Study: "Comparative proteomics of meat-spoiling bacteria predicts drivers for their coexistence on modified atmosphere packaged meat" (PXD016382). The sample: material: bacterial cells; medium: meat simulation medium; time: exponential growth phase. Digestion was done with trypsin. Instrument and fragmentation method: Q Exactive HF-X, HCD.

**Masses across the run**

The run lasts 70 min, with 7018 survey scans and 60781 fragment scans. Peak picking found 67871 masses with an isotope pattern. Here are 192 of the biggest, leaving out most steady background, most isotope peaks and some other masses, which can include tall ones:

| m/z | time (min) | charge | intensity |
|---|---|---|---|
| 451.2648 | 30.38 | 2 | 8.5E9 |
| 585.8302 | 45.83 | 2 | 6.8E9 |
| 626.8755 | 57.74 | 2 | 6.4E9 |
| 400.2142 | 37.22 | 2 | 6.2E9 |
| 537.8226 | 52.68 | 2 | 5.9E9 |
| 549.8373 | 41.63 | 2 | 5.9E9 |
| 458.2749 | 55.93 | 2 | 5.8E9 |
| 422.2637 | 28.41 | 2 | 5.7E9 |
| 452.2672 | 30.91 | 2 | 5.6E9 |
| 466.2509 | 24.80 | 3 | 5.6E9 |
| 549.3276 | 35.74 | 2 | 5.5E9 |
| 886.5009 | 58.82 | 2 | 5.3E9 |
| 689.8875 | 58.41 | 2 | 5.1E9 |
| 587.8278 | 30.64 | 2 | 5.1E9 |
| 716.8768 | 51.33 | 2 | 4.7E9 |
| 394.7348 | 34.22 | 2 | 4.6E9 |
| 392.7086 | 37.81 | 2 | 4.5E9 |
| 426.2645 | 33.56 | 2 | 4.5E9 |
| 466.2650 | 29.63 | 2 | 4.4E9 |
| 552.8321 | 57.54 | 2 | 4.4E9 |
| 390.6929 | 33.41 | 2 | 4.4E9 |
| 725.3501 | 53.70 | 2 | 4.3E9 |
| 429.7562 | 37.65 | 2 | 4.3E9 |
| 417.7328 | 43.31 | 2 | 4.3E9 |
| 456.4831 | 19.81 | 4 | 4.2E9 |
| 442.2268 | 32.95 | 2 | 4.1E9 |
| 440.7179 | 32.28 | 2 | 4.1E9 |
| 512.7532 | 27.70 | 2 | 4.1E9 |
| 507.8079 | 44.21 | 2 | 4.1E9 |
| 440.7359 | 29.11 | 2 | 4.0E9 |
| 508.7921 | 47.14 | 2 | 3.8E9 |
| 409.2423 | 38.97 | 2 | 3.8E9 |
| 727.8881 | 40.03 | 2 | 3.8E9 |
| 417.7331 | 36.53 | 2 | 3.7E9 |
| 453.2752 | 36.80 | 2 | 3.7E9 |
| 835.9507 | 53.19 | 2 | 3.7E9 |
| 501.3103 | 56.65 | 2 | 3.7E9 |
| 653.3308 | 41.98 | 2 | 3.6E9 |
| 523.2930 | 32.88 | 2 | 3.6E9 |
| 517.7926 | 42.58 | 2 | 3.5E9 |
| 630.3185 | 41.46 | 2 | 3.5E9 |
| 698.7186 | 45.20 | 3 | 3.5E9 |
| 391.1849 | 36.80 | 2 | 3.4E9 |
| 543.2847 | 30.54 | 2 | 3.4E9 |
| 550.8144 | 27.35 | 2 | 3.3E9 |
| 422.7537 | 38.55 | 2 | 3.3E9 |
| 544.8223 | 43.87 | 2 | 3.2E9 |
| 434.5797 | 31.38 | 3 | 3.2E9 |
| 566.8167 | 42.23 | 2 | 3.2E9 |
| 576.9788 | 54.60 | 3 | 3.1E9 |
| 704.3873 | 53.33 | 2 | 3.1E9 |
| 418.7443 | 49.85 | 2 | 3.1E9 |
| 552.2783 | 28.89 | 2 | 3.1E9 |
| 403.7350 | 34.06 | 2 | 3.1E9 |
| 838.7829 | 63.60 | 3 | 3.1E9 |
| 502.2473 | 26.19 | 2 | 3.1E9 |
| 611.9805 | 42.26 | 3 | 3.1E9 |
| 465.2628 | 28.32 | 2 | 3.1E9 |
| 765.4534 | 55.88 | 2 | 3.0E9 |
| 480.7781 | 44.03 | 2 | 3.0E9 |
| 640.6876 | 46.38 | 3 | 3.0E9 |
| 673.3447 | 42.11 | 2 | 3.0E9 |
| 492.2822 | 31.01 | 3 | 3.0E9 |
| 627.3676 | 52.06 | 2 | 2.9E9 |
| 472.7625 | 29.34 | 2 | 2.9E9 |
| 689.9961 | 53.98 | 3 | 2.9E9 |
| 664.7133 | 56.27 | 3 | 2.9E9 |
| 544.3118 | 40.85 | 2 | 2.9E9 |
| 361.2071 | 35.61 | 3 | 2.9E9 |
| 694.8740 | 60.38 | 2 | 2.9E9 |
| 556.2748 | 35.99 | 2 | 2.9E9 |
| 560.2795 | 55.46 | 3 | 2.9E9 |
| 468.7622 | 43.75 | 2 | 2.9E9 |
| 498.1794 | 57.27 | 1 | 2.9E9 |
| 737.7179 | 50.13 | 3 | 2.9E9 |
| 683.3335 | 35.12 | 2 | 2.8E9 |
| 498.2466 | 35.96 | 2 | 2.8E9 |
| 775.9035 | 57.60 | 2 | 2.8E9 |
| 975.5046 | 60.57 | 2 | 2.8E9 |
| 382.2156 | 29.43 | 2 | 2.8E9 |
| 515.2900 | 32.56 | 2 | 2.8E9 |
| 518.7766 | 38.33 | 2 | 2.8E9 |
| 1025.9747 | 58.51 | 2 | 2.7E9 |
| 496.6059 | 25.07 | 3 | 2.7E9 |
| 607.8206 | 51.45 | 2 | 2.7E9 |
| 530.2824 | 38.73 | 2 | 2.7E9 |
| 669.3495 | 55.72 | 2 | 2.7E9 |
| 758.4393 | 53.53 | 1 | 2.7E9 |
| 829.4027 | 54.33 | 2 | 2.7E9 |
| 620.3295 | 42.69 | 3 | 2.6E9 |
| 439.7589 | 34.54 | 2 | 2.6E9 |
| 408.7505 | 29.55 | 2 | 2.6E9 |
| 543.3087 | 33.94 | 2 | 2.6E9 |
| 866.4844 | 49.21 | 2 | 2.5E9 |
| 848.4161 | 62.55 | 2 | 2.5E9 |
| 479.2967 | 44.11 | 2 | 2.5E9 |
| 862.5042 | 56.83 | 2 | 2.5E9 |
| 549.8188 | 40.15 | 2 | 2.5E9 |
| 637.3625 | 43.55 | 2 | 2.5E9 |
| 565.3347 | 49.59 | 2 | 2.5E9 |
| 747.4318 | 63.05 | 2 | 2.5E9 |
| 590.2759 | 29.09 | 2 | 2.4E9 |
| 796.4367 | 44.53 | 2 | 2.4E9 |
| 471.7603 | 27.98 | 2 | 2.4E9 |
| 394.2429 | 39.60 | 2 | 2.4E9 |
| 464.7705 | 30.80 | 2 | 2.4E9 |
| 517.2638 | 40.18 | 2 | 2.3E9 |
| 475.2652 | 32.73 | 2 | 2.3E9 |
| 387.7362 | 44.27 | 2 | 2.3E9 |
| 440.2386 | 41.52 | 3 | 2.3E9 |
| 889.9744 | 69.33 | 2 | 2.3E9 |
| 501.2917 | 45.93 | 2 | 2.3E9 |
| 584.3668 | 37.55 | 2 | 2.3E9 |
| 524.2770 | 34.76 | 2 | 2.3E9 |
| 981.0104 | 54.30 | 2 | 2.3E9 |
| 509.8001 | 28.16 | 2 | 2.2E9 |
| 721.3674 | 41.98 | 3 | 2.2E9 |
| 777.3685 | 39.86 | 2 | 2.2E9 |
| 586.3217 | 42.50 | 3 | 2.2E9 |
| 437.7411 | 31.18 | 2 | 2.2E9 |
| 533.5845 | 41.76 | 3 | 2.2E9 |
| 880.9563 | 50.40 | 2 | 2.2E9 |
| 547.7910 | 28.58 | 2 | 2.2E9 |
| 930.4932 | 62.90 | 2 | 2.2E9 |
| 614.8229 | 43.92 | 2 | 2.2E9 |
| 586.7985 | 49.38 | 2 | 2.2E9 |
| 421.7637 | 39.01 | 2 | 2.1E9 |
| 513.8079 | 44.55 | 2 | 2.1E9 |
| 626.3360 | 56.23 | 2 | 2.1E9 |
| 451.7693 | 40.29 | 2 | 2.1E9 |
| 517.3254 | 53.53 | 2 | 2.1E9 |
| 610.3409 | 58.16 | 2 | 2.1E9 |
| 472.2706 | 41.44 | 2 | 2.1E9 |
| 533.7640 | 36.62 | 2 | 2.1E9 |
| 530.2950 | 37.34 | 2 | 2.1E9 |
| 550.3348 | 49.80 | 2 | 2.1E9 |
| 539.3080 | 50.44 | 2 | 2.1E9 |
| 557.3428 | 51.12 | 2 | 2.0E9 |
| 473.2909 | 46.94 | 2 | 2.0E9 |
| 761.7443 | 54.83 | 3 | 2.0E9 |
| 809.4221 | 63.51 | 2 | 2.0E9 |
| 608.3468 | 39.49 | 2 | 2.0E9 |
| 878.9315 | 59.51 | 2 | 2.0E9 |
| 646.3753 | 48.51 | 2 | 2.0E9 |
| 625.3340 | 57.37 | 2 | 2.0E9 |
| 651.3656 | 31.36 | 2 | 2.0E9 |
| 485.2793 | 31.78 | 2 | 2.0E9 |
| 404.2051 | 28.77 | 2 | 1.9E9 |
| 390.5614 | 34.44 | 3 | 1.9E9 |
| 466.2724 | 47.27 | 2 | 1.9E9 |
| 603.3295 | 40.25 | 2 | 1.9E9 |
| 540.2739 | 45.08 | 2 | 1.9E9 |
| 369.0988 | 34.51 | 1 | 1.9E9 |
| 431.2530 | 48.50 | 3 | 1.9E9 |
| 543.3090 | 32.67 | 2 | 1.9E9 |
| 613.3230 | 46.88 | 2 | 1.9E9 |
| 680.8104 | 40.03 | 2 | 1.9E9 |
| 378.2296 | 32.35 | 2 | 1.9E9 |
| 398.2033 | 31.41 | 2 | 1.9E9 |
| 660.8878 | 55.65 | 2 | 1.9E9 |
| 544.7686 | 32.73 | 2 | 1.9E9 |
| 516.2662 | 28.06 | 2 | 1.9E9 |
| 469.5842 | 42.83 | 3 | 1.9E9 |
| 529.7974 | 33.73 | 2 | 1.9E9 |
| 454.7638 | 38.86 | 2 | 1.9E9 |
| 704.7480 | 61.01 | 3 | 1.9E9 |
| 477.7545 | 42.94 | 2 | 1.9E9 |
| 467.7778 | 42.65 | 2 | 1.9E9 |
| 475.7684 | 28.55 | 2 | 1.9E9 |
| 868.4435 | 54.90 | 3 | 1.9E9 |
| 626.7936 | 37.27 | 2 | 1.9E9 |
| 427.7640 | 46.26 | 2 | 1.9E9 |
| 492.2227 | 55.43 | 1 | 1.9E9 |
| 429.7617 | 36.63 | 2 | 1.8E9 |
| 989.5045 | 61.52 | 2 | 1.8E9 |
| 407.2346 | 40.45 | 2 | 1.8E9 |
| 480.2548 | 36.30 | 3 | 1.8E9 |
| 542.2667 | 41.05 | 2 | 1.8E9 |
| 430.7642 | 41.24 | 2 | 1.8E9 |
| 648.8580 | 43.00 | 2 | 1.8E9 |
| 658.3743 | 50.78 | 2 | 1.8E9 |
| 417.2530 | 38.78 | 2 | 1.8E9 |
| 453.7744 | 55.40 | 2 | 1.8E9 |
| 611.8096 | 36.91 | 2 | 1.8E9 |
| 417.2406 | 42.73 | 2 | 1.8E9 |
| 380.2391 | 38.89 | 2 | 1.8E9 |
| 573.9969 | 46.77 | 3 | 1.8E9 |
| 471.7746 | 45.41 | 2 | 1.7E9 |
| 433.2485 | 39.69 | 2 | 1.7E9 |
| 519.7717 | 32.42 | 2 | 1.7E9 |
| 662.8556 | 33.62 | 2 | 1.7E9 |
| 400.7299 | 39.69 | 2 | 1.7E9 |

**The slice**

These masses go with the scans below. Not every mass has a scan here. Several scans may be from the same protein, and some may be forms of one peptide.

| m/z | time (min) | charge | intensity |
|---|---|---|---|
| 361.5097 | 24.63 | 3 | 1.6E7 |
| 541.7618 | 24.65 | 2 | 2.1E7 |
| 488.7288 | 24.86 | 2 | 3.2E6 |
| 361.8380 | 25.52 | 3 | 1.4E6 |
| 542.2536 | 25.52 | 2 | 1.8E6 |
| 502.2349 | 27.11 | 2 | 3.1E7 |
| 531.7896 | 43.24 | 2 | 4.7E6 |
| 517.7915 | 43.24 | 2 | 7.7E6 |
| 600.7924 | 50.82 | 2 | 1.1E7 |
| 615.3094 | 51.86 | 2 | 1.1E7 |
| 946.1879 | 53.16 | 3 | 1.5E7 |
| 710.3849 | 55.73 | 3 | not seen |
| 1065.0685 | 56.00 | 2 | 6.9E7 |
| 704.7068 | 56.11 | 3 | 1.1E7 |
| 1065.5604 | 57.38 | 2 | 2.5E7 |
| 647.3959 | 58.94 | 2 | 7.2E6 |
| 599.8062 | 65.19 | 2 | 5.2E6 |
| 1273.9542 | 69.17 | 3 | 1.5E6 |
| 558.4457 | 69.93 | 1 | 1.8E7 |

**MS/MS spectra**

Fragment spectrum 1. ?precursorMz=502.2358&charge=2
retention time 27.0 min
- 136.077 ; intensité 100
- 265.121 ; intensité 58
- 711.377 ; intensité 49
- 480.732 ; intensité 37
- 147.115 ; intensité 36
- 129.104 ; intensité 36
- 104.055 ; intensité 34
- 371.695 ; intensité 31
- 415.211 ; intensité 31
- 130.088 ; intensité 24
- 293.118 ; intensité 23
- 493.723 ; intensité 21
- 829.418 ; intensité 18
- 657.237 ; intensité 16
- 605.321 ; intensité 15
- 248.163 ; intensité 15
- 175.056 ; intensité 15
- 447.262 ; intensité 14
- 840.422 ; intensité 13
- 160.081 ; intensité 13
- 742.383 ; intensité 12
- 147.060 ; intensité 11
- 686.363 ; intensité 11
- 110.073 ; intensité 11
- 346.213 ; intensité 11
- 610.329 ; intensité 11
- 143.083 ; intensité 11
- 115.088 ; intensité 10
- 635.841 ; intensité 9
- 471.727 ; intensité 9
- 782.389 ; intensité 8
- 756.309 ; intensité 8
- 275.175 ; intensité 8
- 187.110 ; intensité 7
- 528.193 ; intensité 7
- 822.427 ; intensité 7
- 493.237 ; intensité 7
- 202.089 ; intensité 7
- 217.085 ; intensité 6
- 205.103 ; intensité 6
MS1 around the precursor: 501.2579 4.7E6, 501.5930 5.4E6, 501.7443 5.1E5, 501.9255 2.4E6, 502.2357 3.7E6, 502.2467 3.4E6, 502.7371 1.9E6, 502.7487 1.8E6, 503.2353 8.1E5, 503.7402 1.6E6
Peak assignments: 147.115: y1 +K, 248.163: y2 +T, 605.321: y5 +EEV, 742.383: y6 +H, 371.695: y6^2, 829.418: y7 +S, 415.211: y7^2, 175.056: b1 +[+43.0058]-M, 528.193: b4 +SHE, 657.237: b5 +E, 756.309: b6 +V, 129.104: y1-H2O, 130.088: y1-NH3, 147.060: a1, 493.723: precursor-NH3^2, 104.055: imm(M), 110.073: imm(H)
First choice: [+43.0058]-MSHEEVTK (0.90)
Source protein: Phosphoketolase family protein (KII88_08430, A0AB35G1H8)

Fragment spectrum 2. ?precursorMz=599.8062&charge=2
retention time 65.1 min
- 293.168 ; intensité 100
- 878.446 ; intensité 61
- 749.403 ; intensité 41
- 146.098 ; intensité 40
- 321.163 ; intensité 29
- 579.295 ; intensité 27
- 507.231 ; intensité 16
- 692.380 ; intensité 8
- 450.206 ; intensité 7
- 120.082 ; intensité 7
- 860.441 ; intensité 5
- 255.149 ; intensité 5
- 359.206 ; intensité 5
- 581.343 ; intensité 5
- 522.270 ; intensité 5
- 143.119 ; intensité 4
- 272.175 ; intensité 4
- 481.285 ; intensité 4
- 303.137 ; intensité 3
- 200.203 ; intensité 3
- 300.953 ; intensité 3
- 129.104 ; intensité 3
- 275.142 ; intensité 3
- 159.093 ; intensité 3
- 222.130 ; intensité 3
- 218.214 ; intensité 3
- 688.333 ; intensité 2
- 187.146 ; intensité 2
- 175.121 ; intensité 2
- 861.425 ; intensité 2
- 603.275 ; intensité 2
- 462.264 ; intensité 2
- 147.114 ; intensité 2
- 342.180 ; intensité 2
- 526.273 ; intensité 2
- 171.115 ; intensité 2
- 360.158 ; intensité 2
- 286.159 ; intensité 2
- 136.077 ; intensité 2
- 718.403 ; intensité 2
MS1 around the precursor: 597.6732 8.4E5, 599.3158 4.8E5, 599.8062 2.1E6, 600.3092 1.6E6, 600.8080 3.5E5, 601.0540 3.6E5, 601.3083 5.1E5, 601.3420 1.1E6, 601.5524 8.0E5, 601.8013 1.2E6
Peak assignments: 175.121: y1 +R, 272.175: y2 +P, 359.206: y3 +S, 522.270: y4 +Y, 579.295: y5 +G, 692.380: y6 +L, 749.403: y7 +G, 878.446: y8 +E, 321.163: b2 +[+26.0157]-FF, 450.206: b3 +E, 507.231: b4 +G, 255.149: y2-NH3, 342.180: y3-NH3, 860.441: y8-H2O, 861.425: y8-NH3, 146.098: a1, 293.168: a2, 143.119: int GL-CO, 171.115: int GL, 120.082: imm(F), 136.077: imm(Y)
First choice: [+26.0157]-FFEGLGYSPR (0.75)
Source protein: Phosphoketolase family protein (KII88_08430, A0AB35G1H8), if the peptide is right

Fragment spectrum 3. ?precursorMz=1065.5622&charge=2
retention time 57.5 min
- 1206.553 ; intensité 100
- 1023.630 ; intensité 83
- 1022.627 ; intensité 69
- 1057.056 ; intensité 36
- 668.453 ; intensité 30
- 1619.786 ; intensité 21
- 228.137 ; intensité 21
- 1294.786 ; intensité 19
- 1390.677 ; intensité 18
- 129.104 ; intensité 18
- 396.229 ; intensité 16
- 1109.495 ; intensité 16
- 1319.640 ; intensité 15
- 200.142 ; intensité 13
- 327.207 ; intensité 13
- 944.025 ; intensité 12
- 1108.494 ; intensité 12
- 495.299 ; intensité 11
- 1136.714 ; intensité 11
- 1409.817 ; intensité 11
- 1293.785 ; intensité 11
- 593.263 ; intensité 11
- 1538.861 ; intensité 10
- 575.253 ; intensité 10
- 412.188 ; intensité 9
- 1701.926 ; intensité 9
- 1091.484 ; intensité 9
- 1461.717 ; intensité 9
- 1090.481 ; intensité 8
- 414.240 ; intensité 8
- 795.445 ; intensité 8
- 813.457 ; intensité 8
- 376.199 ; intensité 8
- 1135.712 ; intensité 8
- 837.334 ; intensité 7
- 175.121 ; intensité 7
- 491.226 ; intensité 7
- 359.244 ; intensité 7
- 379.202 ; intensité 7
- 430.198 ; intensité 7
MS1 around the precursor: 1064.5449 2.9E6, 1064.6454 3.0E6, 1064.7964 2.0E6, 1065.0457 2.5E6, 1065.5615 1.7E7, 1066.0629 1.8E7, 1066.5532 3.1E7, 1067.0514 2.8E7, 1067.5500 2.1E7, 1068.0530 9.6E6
Peak assignments: 175.121: y1 +R, 359.244: y3 +IA, 668.453: y6 +PVI, 1022.627: y9 +PAW, 1135.712: y10 +I, 1293.785: y12 +GT, 430.198: b4, 593.263: b5 +Y, 837.334: b7 +ED, 1108.494: b10 +GTI, 412.188: b4-H2O, 575.253: b5-H2O, 1090.481: b10-H2O, 1023.630: y9 iso1, 1091.484: b10-H2O iso1
First choice: EN[+0.9840]GKYEDGTIPAWPVIIAR (0.80)
Source protein: Phosphoketolase family protein (KII88_08430, A0AB35G1H8), if the peptide is right

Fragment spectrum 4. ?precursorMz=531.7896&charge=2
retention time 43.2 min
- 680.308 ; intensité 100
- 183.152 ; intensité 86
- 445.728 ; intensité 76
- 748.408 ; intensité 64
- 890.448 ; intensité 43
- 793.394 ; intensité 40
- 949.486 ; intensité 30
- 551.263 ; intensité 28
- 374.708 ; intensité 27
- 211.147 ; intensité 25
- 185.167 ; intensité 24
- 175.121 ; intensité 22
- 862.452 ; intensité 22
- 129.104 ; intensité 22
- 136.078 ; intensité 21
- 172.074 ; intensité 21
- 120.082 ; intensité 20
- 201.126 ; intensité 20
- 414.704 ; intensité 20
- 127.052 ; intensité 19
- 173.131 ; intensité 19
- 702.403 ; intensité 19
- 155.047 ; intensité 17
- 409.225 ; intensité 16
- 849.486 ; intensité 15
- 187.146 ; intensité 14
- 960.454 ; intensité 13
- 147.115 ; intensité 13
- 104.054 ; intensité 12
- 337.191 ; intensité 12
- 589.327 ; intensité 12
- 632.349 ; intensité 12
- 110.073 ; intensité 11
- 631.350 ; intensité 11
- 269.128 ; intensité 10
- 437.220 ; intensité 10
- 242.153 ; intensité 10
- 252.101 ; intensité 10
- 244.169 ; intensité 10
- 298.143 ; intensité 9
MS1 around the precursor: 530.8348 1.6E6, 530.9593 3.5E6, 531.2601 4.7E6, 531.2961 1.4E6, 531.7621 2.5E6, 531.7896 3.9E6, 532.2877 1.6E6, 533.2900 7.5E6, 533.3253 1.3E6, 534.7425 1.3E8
Peak assignments: 175.121: y1 +R, 437.220: y3 +FS[+27.9949], 748.408: y6 +PTI, 374.708: y6^2, 862.452: y7 +N, 949.486: y8 +S, 201.126: b2 +IS, 298.143: b3-NH3, 173.131: a2, 120.082: imm(F)
First choice: ISNPTIFS[+27.9949]R (0.65); ISNPT[+27.9949]IFSR (0.25)
Source protein: Phosphoketolase family protein (KII88_08430, A0AB35G1H8)

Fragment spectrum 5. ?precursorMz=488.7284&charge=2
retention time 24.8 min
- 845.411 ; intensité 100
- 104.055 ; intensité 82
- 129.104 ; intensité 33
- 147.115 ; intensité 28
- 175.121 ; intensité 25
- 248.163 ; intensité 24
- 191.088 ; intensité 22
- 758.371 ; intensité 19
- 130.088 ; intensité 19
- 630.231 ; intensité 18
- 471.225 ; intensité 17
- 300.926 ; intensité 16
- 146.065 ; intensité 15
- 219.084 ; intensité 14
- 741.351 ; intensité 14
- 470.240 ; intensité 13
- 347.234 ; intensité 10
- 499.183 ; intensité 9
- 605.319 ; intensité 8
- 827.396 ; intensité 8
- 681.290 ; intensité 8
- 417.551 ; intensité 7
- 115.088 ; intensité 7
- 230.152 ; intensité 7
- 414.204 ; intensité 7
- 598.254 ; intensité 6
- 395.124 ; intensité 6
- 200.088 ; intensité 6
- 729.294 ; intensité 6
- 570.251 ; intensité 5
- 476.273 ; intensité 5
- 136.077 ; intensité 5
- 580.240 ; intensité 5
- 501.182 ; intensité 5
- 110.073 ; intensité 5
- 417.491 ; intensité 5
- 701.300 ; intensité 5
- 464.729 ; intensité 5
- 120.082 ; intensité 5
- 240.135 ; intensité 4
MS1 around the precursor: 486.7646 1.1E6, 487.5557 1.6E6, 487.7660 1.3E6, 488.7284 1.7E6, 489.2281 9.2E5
Against scan 1, the neutral mass is about 27.01 Da lighter. The peaks in common include that scan's y1, y2 and y5. Shifted by that mass: that scan's b4 to 501.182, b5 to 630.231, b6 to 729.294.
Peak assignments: 147.115: y1 +K, 248.163: y2 +T, 347.234: y3 +V, 476.273: y4 +E, 605.319: y5 +E, 501.182: b4, 630.231: b5 +E, 729.294: b6 +V, 129.104: y1-H2O, 130.088: y1-NH3, 230.152: y2-H2O, 701.300: a6, 104.055: imm(M), 110.073: imm(H)
First choice: M[+15.9949]SHEEVTK (0.55); MSH[+15.9949]EEVTK (0.45)
Source protein: Phosphoketolase family protein (KII88_08430, A0AB35G1H8)

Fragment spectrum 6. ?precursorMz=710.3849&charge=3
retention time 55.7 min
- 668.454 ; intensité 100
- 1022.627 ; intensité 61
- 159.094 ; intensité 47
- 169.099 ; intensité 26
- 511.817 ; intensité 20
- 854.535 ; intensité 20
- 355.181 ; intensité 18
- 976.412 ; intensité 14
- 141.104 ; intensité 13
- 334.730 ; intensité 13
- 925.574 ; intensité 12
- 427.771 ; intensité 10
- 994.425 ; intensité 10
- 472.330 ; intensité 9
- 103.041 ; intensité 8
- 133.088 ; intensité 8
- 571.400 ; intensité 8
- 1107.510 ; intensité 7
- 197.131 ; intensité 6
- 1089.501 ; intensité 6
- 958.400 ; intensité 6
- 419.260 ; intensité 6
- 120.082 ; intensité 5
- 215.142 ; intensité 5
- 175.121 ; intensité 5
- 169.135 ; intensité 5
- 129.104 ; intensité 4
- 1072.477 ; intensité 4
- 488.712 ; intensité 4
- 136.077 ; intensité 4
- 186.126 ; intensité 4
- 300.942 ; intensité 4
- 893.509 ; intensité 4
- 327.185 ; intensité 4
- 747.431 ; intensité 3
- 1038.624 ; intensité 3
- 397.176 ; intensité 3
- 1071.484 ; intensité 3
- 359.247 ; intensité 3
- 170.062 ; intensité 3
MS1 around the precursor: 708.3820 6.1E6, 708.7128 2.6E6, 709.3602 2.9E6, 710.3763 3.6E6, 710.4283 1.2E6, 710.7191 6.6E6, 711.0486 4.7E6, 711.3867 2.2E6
Peak assignments: 175.121: y1 +R, 359.247: y3 +IA, 472.330: y4 +I, 571.400: y5 +V, 668.454: y6 +P, 334.730: y6^2, 854.535: y7 +W, 427.771: y7^2, 925.574: y8 +A, 1022.627: y9 +P, 511.817: y9^2, 994.425: b9, 1107.510: b10 +I, 419.260: y7-NH3^2, 976.412: b9-H2O, 488.712: b9-H2O^2, 1089.501: b10-H2O, 141.104: int PA-CO, 169.099: int PA, 169.135: int PV-CO, 186.126: int GK, 197.131: int PV, 215.142: int TI, 355.181: int PAW, 136.077: imm(Y), 159.094: imm(W)
First choice: ENGKYEDGTIPAWPVIIAR (0.99)
Source protein: Phosphoketolase family protein (KII88_08430, A0AB35G1H8)

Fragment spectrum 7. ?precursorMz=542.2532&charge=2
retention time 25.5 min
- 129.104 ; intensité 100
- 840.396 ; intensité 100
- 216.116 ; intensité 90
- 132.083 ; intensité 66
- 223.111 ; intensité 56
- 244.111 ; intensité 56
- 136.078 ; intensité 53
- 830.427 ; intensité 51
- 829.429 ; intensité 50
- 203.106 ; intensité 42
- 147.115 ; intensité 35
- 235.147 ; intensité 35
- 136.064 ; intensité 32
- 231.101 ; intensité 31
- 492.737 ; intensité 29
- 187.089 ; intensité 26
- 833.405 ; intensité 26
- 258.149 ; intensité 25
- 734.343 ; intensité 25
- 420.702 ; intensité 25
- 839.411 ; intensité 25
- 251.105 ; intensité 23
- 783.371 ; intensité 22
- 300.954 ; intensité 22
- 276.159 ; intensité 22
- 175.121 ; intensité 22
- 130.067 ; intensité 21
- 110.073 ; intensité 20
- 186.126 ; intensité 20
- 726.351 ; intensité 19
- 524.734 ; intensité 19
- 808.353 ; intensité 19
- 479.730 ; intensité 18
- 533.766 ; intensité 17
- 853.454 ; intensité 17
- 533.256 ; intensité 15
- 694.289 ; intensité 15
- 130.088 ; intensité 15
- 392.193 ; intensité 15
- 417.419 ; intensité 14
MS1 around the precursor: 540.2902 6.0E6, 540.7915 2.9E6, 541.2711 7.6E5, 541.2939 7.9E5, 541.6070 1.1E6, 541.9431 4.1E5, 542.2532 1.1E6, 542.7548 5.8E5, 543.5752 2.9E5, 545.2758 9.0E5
Peak assignments: 147.115: y1 +K, 276.159: y2 +Q[+0.9840], 726.351: y6, 783.371: y7 +G, 392.193: y7^2, 840.396: y8 +G, 420.702: y8^2, 244.111: b2 +GW, 808.353: b8, 129.104: y1-H2O, 130.088: y1-NH3, 258.149: y2-H2O, 216.116: a2, 110.073: imm(H)
First choice: GWGGPTHDQ[+0.9840]K (0.99)
Source protein: Phosphoketolase family protein (KII88_08430, A0AB35G1H8)

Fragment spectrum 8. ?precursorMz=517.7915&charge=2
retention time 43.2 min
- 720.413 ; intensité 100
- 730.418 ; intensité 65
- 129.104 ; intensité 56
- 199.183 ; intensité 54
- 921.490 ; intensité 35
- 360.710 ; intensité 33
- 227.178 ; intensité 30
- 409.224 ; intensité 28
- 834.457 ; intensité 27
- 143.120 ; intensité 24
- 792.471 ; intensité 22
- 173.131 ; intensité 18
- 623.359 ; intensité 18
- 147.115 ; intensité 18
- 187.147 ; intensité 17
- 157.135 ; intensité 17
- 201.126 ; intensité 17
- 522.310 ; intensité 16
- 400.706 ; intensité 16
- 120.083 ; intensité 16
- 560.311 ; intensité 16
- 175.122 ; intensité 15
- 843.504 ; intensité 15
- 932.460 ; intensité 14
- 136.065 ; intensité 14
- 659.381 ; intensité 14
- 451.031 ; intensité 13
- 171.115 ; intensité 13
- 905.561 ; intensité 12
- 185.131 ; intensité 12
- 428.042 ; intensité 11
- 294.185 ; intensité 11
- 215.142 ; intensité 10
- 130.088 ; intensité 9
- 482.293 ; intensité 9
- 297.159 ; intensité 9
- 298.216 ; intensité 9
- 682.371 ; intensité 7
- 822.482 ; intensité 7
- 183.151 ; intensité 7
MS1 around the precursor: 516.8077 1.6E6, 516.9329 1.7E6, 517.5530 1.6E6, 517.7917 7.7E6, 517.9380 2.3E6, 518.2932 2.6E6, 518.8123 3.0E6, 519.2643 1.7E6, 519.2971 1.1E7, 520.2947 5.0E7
Peak assignments: 175.122: y1 +R, 409.224: y3 +FS, 522.310: y4 +I, 623.359: y5 +T, 720.413: y6 +P, 360.710: y6^2, 834.457: y7 +N, 921.490: y8 +S, 201.126: b2 +IS, 297.159: b3-H2O, 173.131: a2, 120.083: imm(F)
First choice: ISNPTIFSR (0.99)
Source protein: Phosphoketolase family protein (KII88_08430, A0AB35G1H8)

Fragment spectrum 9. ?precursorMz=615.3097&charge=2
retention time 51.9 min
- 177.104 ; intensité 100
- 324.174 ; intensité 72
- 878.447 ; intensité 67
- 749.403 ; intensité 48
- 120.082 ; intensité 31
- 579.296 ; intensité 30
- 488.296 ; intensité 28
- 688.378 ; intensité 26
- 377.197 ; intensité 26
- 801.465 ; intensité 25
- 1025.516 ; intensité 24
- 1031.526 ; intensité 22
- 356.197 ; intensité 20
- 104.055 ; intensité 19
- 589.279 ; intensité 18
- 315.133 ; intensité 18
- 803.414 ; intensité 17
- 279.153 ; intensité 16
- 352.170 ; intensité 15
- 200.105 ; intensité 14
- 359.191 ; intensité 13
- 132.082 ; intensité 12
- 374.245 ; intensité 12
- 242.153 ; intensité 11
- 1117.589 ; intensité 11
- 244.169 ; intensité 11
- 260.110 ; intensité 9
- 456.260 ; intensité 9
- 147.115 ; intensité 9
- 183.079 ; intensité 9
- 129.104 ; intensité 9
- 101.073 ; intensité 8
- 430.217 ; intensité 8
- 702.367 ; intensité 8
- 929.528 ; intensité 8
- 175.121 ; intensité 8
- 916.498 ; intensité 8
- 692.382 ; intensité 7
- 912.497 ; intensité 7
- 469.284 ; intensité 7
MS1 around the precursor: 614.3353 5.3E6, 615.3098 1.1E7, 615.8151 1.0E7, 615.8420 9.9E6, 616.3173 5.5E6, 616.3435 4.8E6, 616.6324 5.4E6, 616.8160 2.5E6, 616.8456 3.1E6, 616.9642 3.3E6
Peak assignments: 175.121: y1 +R, 579.296: y5, 692.382: y6 +L, 749.403: y7 +G, 878.447: y8 +E, 1025.516: y9 +F, 352.170: b2 +[+57.0215]-FF, 177.104: a1, 324.174: a2, 120.082: imm(F)
First choice: [+57.0215]-FFEGLGYSPR (0.85)
Source protein: Phosphoketolase family protein (KII88_08430, A0AB35G1H8)

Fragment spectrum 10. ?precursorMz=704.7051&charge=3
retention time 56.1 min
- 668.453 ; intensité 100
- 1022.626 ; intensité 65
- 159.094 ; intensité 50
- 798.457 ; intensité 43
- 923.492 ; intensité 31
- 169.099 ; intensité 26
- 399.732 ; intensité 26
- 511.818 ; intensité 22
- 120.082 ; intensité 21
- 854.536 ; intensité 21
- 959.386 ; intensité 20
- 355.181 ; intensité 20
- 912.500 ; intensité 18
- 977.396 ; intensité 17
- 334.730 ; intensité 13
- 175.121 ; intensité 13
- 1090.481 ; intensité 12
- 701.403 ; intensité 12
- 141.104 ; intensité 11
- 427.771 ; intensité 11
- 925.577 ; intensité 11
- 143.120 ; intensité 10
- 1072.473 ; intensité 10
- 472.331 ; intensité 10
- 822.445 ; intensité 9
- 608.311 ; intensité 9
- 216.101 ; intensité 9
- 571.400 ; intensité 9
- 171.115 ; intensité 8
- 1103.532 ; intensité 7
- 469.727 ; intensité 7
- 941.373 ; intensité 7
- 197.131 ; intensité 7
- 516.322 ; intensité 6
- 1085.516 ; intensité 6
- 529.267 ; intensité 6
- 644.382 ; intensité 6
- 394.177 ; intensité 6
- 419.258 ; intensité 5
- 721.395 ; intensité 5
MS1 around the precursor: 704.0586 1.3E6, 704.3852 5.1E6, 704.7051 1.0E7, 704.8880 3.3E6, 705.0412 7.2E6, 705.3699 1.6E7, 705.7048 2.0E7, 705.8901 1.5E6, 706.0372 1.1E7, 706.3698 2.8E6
Peak assignments: 175.121: y1 +R, 472.331: y4 +IIA, 571.400: y5 +V, 668.453: y6 +P, 334.730: y6^2, 854.536: y7 +W, 427.771: y7^2, 925.577: y8 +A, 1022.626: y9 +P, 511.818: y9^2, 977.396: b9, 1090.481: b10 +I, 419.258: y7-NH3^2, 394.177: b4-H2O, 959.386: b9-H2O, 1072.473: b10-H2O, 141.104: int PA-CO, 169.099: int PA, 197.131: int PV, 355.181: int PAW, 159.094: imm(W)
First choice: EN[-17.0265]GKYEDGTIPAWPVIIAR (0.35)
Source protein: Phosphoketolase family protein (KII88_08430, A0AB35G1H8), if the peptide is right

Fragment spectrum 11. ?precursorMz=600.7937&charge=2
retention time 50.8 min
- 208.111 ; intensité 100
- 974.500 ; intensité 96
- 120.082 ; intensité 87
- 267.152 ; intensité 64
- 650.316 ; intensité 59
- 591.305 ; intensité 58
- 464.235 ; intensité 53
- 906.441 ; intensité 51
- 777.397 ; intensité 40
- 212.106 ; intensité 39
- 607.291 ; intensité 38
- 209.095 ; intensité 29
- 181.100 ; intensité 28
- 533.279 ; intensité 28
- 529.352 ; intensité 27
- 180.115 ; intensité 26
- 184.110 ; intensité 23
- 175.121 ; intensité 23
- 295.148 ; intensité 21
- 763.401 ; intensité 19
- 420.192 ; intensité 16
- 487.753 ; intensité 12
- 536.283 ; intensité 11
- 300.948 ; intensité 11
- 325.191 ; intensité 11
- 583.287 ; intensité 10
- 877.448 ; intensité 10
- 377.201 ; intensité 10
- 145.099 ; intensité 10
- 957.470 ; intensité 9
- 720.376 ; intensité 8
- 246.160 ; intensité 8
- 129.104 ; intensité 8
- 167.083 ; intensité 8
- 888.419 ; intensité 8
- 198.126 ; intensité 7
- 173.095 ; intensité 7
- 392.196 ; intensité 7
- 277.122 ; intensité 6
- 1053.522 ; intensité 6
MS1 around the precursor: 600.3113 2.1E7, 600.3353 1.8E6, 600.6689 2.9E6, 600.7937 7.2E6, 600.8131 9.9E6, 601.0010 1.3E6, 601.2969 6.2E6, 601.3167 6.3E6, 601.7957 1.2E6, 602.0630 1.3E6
Peak assignments: 175.121: y1 +R, 607.291: y5, 720.376: y6 +L, 777.397: y7 +G, 906.441: y8 +E, 295.148: b2 +FF, 267.152: a2, 120.082: imm(F)
First choice: FFEGLGYS[+27.9949]PR (0.85)
Source protein: Phosphoketolase family protein (KII88_08430, A0AB35G1H8)

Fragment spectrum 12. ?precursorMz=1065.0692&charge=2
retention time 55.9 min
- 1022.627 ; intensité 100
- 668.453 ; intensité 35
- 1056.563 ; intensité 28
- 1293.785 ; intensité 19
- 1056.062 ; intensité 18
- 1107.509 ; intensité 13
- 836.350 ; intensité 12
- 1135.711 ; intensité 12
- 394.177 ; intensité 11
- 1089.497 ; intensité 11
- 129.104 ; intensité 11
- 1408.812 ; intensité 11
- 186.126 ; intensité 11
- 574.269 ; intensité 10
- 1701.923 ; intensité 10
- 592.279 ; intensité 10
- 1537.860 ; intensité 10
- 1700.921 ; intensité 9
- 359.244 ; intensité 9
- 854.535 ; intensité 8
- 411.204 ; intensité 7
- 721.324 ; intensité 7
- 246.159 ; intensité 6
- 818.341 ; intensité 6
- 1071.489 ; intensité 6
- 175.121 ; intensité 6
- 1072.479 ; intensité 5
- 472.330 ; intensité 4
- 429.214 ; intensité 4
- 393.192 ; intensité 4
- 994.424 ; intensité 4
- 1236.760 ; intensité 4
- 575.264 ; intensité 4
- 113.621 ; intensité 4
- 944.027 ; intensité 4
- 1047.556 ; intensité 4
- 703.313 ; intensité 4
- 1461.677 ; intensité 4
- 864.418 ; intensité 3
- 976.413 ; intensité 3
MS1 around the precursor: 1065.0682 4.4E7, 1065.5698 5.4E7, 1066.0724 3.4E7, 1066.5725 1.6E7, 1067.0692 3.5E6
Same neutral mass as scan 6, at another charge and at about the same time. Shared peaks include that scan's b9, b10, y1, y3, y4, y6, y7 and y9.
Peak assignments: 175.121: y1 +R, 246.159: y2 +A, 359.244: y3 +I, 472.330: y4 +I, 668.453: y6 +PV, 854.535: y7 +W, 1022.627: y9 +PA, 1135.711: y10 +I, 1236.760: y11 +T, 1293.785: y12 +G, 1408.812: y13 +D, 1537.860: y14 +E, 1700.921: y15 +Y, 429.214: b4, 592.279: b5 +Y, 721.324: b6 +E, 836.350: b7 +D, 994.424: b9 +GT, 1107.509: b10 +I, 1461.677: b13 +PAW, 411.204: b4-H2O, 574.269: b5-H2O, 703.313: b6-H2O, 818.341: b7-H2O, 976.413: b9-H2O, 1089.497: b10-H2O, 1056.062: precursor-H2O^2, 1056.563: precursor-NH3^2, 186.126: int GK, 1701.923: y15 iso1
First choice: ENGKYEDGTIPAWPVIIAR (0.99)
Source protein: Phosphoketolase family protein (KII88_08430, A0AB35G1H8)

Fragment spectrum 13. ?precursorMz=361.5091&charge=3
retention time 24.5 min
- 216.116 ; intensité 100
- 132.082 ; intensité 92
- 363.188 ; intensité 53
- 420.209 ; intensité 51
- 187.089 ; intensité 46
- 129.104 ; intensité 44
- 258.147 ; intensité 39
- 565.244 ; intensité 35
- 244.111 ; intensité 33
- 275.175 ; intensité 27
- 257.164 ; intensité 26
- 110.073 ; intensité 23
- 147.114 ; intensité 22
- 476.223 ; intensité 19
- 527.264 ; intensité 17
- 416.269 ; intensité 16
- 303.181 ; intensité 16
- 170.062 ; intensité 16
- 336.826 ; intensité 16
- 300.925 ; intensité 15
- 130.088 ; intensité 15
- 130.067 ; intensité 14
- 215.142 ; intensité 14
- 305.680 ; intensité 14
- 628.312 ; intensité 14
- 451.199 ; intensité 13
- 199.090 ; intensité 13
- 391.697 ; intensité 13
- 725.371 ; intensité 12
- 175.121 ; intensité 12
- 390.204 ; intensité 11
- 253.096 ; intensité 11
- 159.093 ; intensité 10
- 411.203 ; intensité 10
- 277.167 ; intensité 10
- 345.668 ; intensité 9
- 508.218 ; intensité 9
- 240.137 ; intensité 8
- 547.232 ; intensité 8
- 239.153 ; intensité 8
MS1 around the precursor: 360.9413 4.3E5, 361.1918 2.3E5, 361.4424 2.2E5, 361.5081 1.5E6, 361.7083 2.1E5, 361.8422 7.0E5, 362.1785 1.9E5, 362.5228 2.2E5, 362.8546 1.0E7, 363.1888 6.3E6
Against scan 7, this peptide measures about 0.99 Da lighter. Shared peaks include that scan's b2 and y1. Shifted by that mass, divided by the ion's charge: scan 7's y2 to 275.175, y6 to 725.371, y7^2 to 391.697, y8^2 to 420.209.
Peak assignments: 147.114: y1 +K, 275.175: y2 +Q, 390.204: y3 +D, 527.264: y4 +H, 628.312: y5 +T, 725.371: y6 +P, 363.188: y6^2, 391.697: y7^2 +G, 420.209: y8^2 +G, 244.111: b2 +GW, 129.104: y1-H2O, 130.088: y1-NH3, 257.164: y2-H2O, 258.147: y2-NH3, 187.089: y3-NH3^2, 411.203: y8-H2O^2, 216.116: a2, 253.096: int HD, 451.199: int PTHD, 110.073: imm(H), 159.093: imm(W)
First choice: GWGGPTHDQK (0.99)
Source protein: Phosphoketolase family protein (KII88_08430, A0AB35G1H8)

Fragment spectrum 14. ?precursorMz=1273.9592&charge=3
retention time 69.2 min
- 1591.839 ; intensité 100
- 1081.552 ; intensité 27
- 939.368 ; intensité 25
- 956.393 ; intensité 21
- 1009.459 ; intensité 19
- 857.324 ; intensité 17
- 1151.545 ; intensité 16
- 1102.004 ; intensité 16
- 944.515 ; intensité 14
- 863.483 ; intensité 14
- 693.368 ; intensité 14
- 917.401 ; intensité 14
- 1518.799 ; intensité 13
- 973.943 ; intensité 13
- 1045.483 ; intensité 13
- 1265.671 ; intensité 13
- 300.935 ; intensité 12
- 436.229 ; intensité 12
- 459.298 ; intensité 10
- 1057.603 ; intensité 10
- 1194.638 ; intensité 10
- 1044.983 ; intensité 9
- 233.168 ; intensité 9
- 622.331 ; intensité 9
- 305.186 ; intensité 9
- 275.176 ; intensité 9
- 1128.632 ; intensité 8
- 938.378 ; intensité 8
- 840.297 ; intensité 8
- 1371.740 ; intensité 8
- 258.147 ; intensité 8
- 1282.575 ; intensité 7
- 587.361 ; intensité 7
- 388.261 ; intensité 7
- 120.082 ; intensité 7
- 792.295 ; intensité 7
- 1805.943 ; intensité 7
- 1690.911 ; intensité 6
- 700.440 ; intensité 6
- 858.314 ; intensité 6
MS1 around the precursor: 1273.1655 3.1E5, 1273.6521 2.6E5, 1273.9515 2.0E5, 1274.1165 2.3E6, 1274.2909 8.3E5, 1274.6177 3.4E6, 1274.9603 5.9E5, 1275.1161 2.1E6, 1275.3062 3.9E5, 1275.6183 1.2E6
Peak assignments: 275.176: y2 +QK, 388.261: y3 +I, 459.298: y4 +A, 587.361: y5 +Q, 700.440: y6 +I, 944.515: y8 +ED, 1057.603: y9 +I, 1128.632: y10 +A, 1371.740: y12 +DQ, 1518.799: y13 +F, 917.401: b15^2, 973.943: b16^2 +L, 1009.459: b17^2 +A, 1044.983: b18^2 +A, 1102.004: b19^2 +N, 1151.545: b20^2 +V, 1282.575: b22^2 +FD, 258.147: y2-NH3, 233.168: a2, 120.082: imm(F), 1045.483: b18^2 iso1
First choice: FIENDDIHDYAAYHELAANVFDQAIEDIQAIQK (0.90)
Source protein: Phosphoketolase family protein (KII88_08430, A0AB35G1H8)

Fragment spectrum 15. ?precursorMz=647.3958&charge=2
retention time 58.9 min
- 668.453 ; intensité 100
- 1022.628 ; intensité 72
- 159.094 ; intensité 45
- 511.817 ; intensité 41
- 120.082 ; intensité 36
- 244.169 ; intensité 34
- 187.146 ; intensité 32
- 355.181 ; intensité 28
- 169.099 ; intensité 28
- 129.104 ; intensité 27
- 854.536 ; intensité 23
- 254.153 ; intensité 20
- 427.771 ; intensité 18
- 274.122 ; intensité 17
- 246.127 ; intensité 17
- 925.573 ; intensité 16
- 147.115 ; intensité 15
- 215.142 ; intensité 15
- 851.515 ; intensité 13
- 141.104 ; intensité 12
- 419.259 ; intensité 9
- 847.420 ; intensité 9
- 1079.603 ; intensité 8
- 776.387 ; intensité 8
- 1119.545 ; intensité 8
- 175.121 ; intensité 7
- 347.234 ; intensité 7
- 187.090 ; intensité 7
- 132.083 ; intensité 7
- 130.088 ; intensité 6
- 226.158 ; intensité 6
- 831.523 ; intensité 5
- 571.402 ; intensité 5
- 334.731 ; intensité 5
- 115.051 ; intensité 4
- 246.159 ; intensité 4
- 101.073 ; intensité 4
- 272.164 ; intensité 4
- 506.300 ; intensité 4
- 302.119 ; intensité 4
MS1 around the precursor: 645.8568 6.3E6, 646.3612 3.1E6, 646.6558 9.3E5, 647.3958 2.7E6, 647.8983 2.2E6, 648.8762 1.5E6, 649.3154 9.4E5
Against scan 12, the neutral mass is about 835.35 Da lighter. Recurring here: that scan's y1, y2, y6, y7 and y9. Moved by the same mass: scan 12's b10 to 272.164 (b3 here).
Peak assignments: 175.121: y1 +R, 246.159: y2 +A, 571.402: y5 +VII, 668.453: y6 +P, 334.731: y6^2, 854.536: y7 +W, 427.771: y7^2, 925.573: y8 +A, 1022.628: y9 +P, 511.817: y9^2, 272.164: b3 +GTI, 419.259: y7-NH3^2, 254.153: b3-H2O, 244.169: a3, 141.104: int PA-CO, 169.099: int PA, 187.146: int TI-CO, 215.142: int TI, 355.181: int PAW, 159.094: imm(W)
First choice: GTIPAWPVIIAR (0.99)
Source protein: Phosphoketolase family protein (KII88_08430, A0AB35G1H8)

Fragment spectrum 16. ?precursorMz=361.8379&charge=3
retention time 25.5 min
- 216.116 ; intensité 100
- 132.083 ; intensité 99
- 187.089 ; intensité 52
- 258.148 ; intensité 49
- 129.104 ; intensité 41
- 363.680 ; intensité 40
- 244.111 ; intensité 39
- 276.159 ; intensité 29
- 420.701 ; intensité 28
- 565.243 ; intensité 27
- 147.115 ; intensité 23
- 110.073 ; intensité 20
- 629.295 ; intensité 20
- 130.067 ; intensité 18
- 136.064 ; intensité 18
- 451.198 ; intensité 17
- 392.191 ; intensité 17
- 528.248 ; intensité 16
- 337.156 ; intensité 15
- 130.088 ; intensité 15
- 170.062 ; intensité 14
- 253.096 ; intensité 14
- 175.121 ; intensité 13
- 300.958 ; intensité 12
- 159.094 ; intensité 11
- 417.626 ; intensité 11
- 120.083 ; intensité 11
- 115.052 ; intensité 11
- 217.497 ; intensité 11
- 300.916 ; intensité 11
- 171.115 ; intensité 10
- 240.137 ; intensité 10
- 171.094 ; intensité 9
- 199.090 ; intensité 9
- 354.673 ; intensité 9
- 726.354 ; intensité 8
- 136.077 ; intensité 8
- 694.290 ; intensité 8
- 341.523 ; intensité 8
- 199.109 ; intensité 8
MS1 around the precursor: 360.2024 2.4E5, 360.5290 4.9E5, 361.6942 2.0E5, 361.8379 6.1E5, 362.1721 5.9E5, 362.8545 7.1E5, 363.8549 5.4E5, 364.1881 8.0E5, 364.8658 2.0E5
The same neutral mass as scan 7, in a different charge state and at about the same time. Recurring here: scan 7's b2, y1, y2, y6, y7^2 and y8^2.
Peak assignments: 147.115: y1 +K, 276.159: y2 +Q[+0.9840], 528.248: y4 +HD, 629.295: y5 +T, 726.354: y6 +P, 363.680: y6^2, 392.191: y7^2 +G, 420.701: y8^2 +G, 244.111: b2 +GW, 129.104: y1-H2O, 130.088: y1-NH3, 258.148: y2-H2O, 187.089: y3-H2O^2, 354.673: y6-H2O^2, 216.116: a2, 115.052: int GG, 171.115: int PT-CO, 199.109: int PT, 253.096: int HD, 451.198: int PTHD, 110.073: imm(H), 159.094: imm(W)
First choice: GWGGPTHDQ[+0.9840]K (0.99)
Source protein: Phosphoketolase family protein (KII88_08430, A0AB35G1H8)

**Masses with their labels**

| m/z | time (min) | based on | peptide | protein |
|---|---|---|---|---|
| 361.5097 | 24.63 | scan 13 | GWGGPTHDQK | Phosphoketolase family protein (A0AB35G1H8) |
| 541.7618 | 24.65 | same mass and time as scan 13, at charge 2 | GWGGPTHDQK | Phosphoketolase family protein (A0AB35G1H8) |
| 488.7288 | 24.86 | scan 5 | M[+15.9949]SHEEVTK (site uncertain) | Phosphoketolase family protein (A0AB35G1H8) |
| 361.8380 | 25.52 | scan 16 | GWGGPTHDQ[+0.9840]K | Phosphoketolase family protein (A0AB35G1H8) |
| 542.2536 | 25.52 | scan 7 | GWGGPTHDQ[+0.9840]K | Phosphoketolase family protein (A0AB35G1H8) |
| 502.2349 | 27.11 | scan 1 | [+43.0058]-MSHEEVTK | Phosphoketolase family protein (A0AB35G1H8) |
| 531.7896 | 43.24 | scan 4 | ISNPTIFS[+27.9949]R (site uncertain) | Phosphoketolase family protein (A0AB35G1H8) |
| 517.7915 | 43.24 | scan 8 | ISNPTIFSR | Phosphoketolase family protein (A0AB35G1H8) |
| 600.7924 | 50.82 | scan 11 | FFEGLGYS[+27.9949]PR | Phosphoketolase family protein (A0AB35G1H8) |
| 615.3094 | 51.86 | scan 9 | [+57.0215]-FFEGLGYSPR | Phosphoketolase family protein (A0AB35G1H8) |
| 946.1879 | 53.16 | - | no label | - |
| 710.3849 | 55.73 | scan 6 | ENGKYEDGTIPAWPVIIAR | Phosphoketolase family protein (A0AB35G1H8) |
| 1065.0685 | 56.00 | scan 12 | ENGKYEDGTIPAWPVIIAR | Phosphoketolase family protein (A0AB35G1H8) |
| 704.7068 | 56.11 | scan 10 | EN[-17.0265]GKYEDGTIPAWPVIIAR (only a guess) | Phosphoketolase family protein (A0AB35G1H8), if the peptide is right |
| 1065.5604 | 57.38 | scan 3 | EN[+0.9840]GKYEDGTIPAWPVIIAR (uncertain) | Phosphoketolase family protein (A0AB35G1H8), if the peptide is right |
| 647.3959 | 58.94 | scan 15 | GTIPAWPVIIAR | Phosphoketolase family protein (A0AB35G1H8) |
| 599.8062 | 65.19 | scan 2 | [+26.0157]-FFEGLGYSPR (uncertain) | Phosphoketolase family protein (A0AB35G1H8), if the peptide is right |
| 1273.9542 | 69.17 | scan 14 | FIENDDIHDYAAYHELAANVFDQAIEDIQAIQK | Phosphoketolase family protein (A0AB35G1H8) |
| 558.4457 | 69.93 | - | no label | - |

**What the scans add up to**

- Scans 1, 4, 5, 6, 7, 8, 9, 11, 12, 13, 14, 15 and 16: 7 peptides of Phosphoketolase family protein (KII88_08430, A0AB35G1H8). These scans cover residues 210-269, 273-291 and 295-304 of its 817 residues. Scans 2, 3 and 10 may belong here too.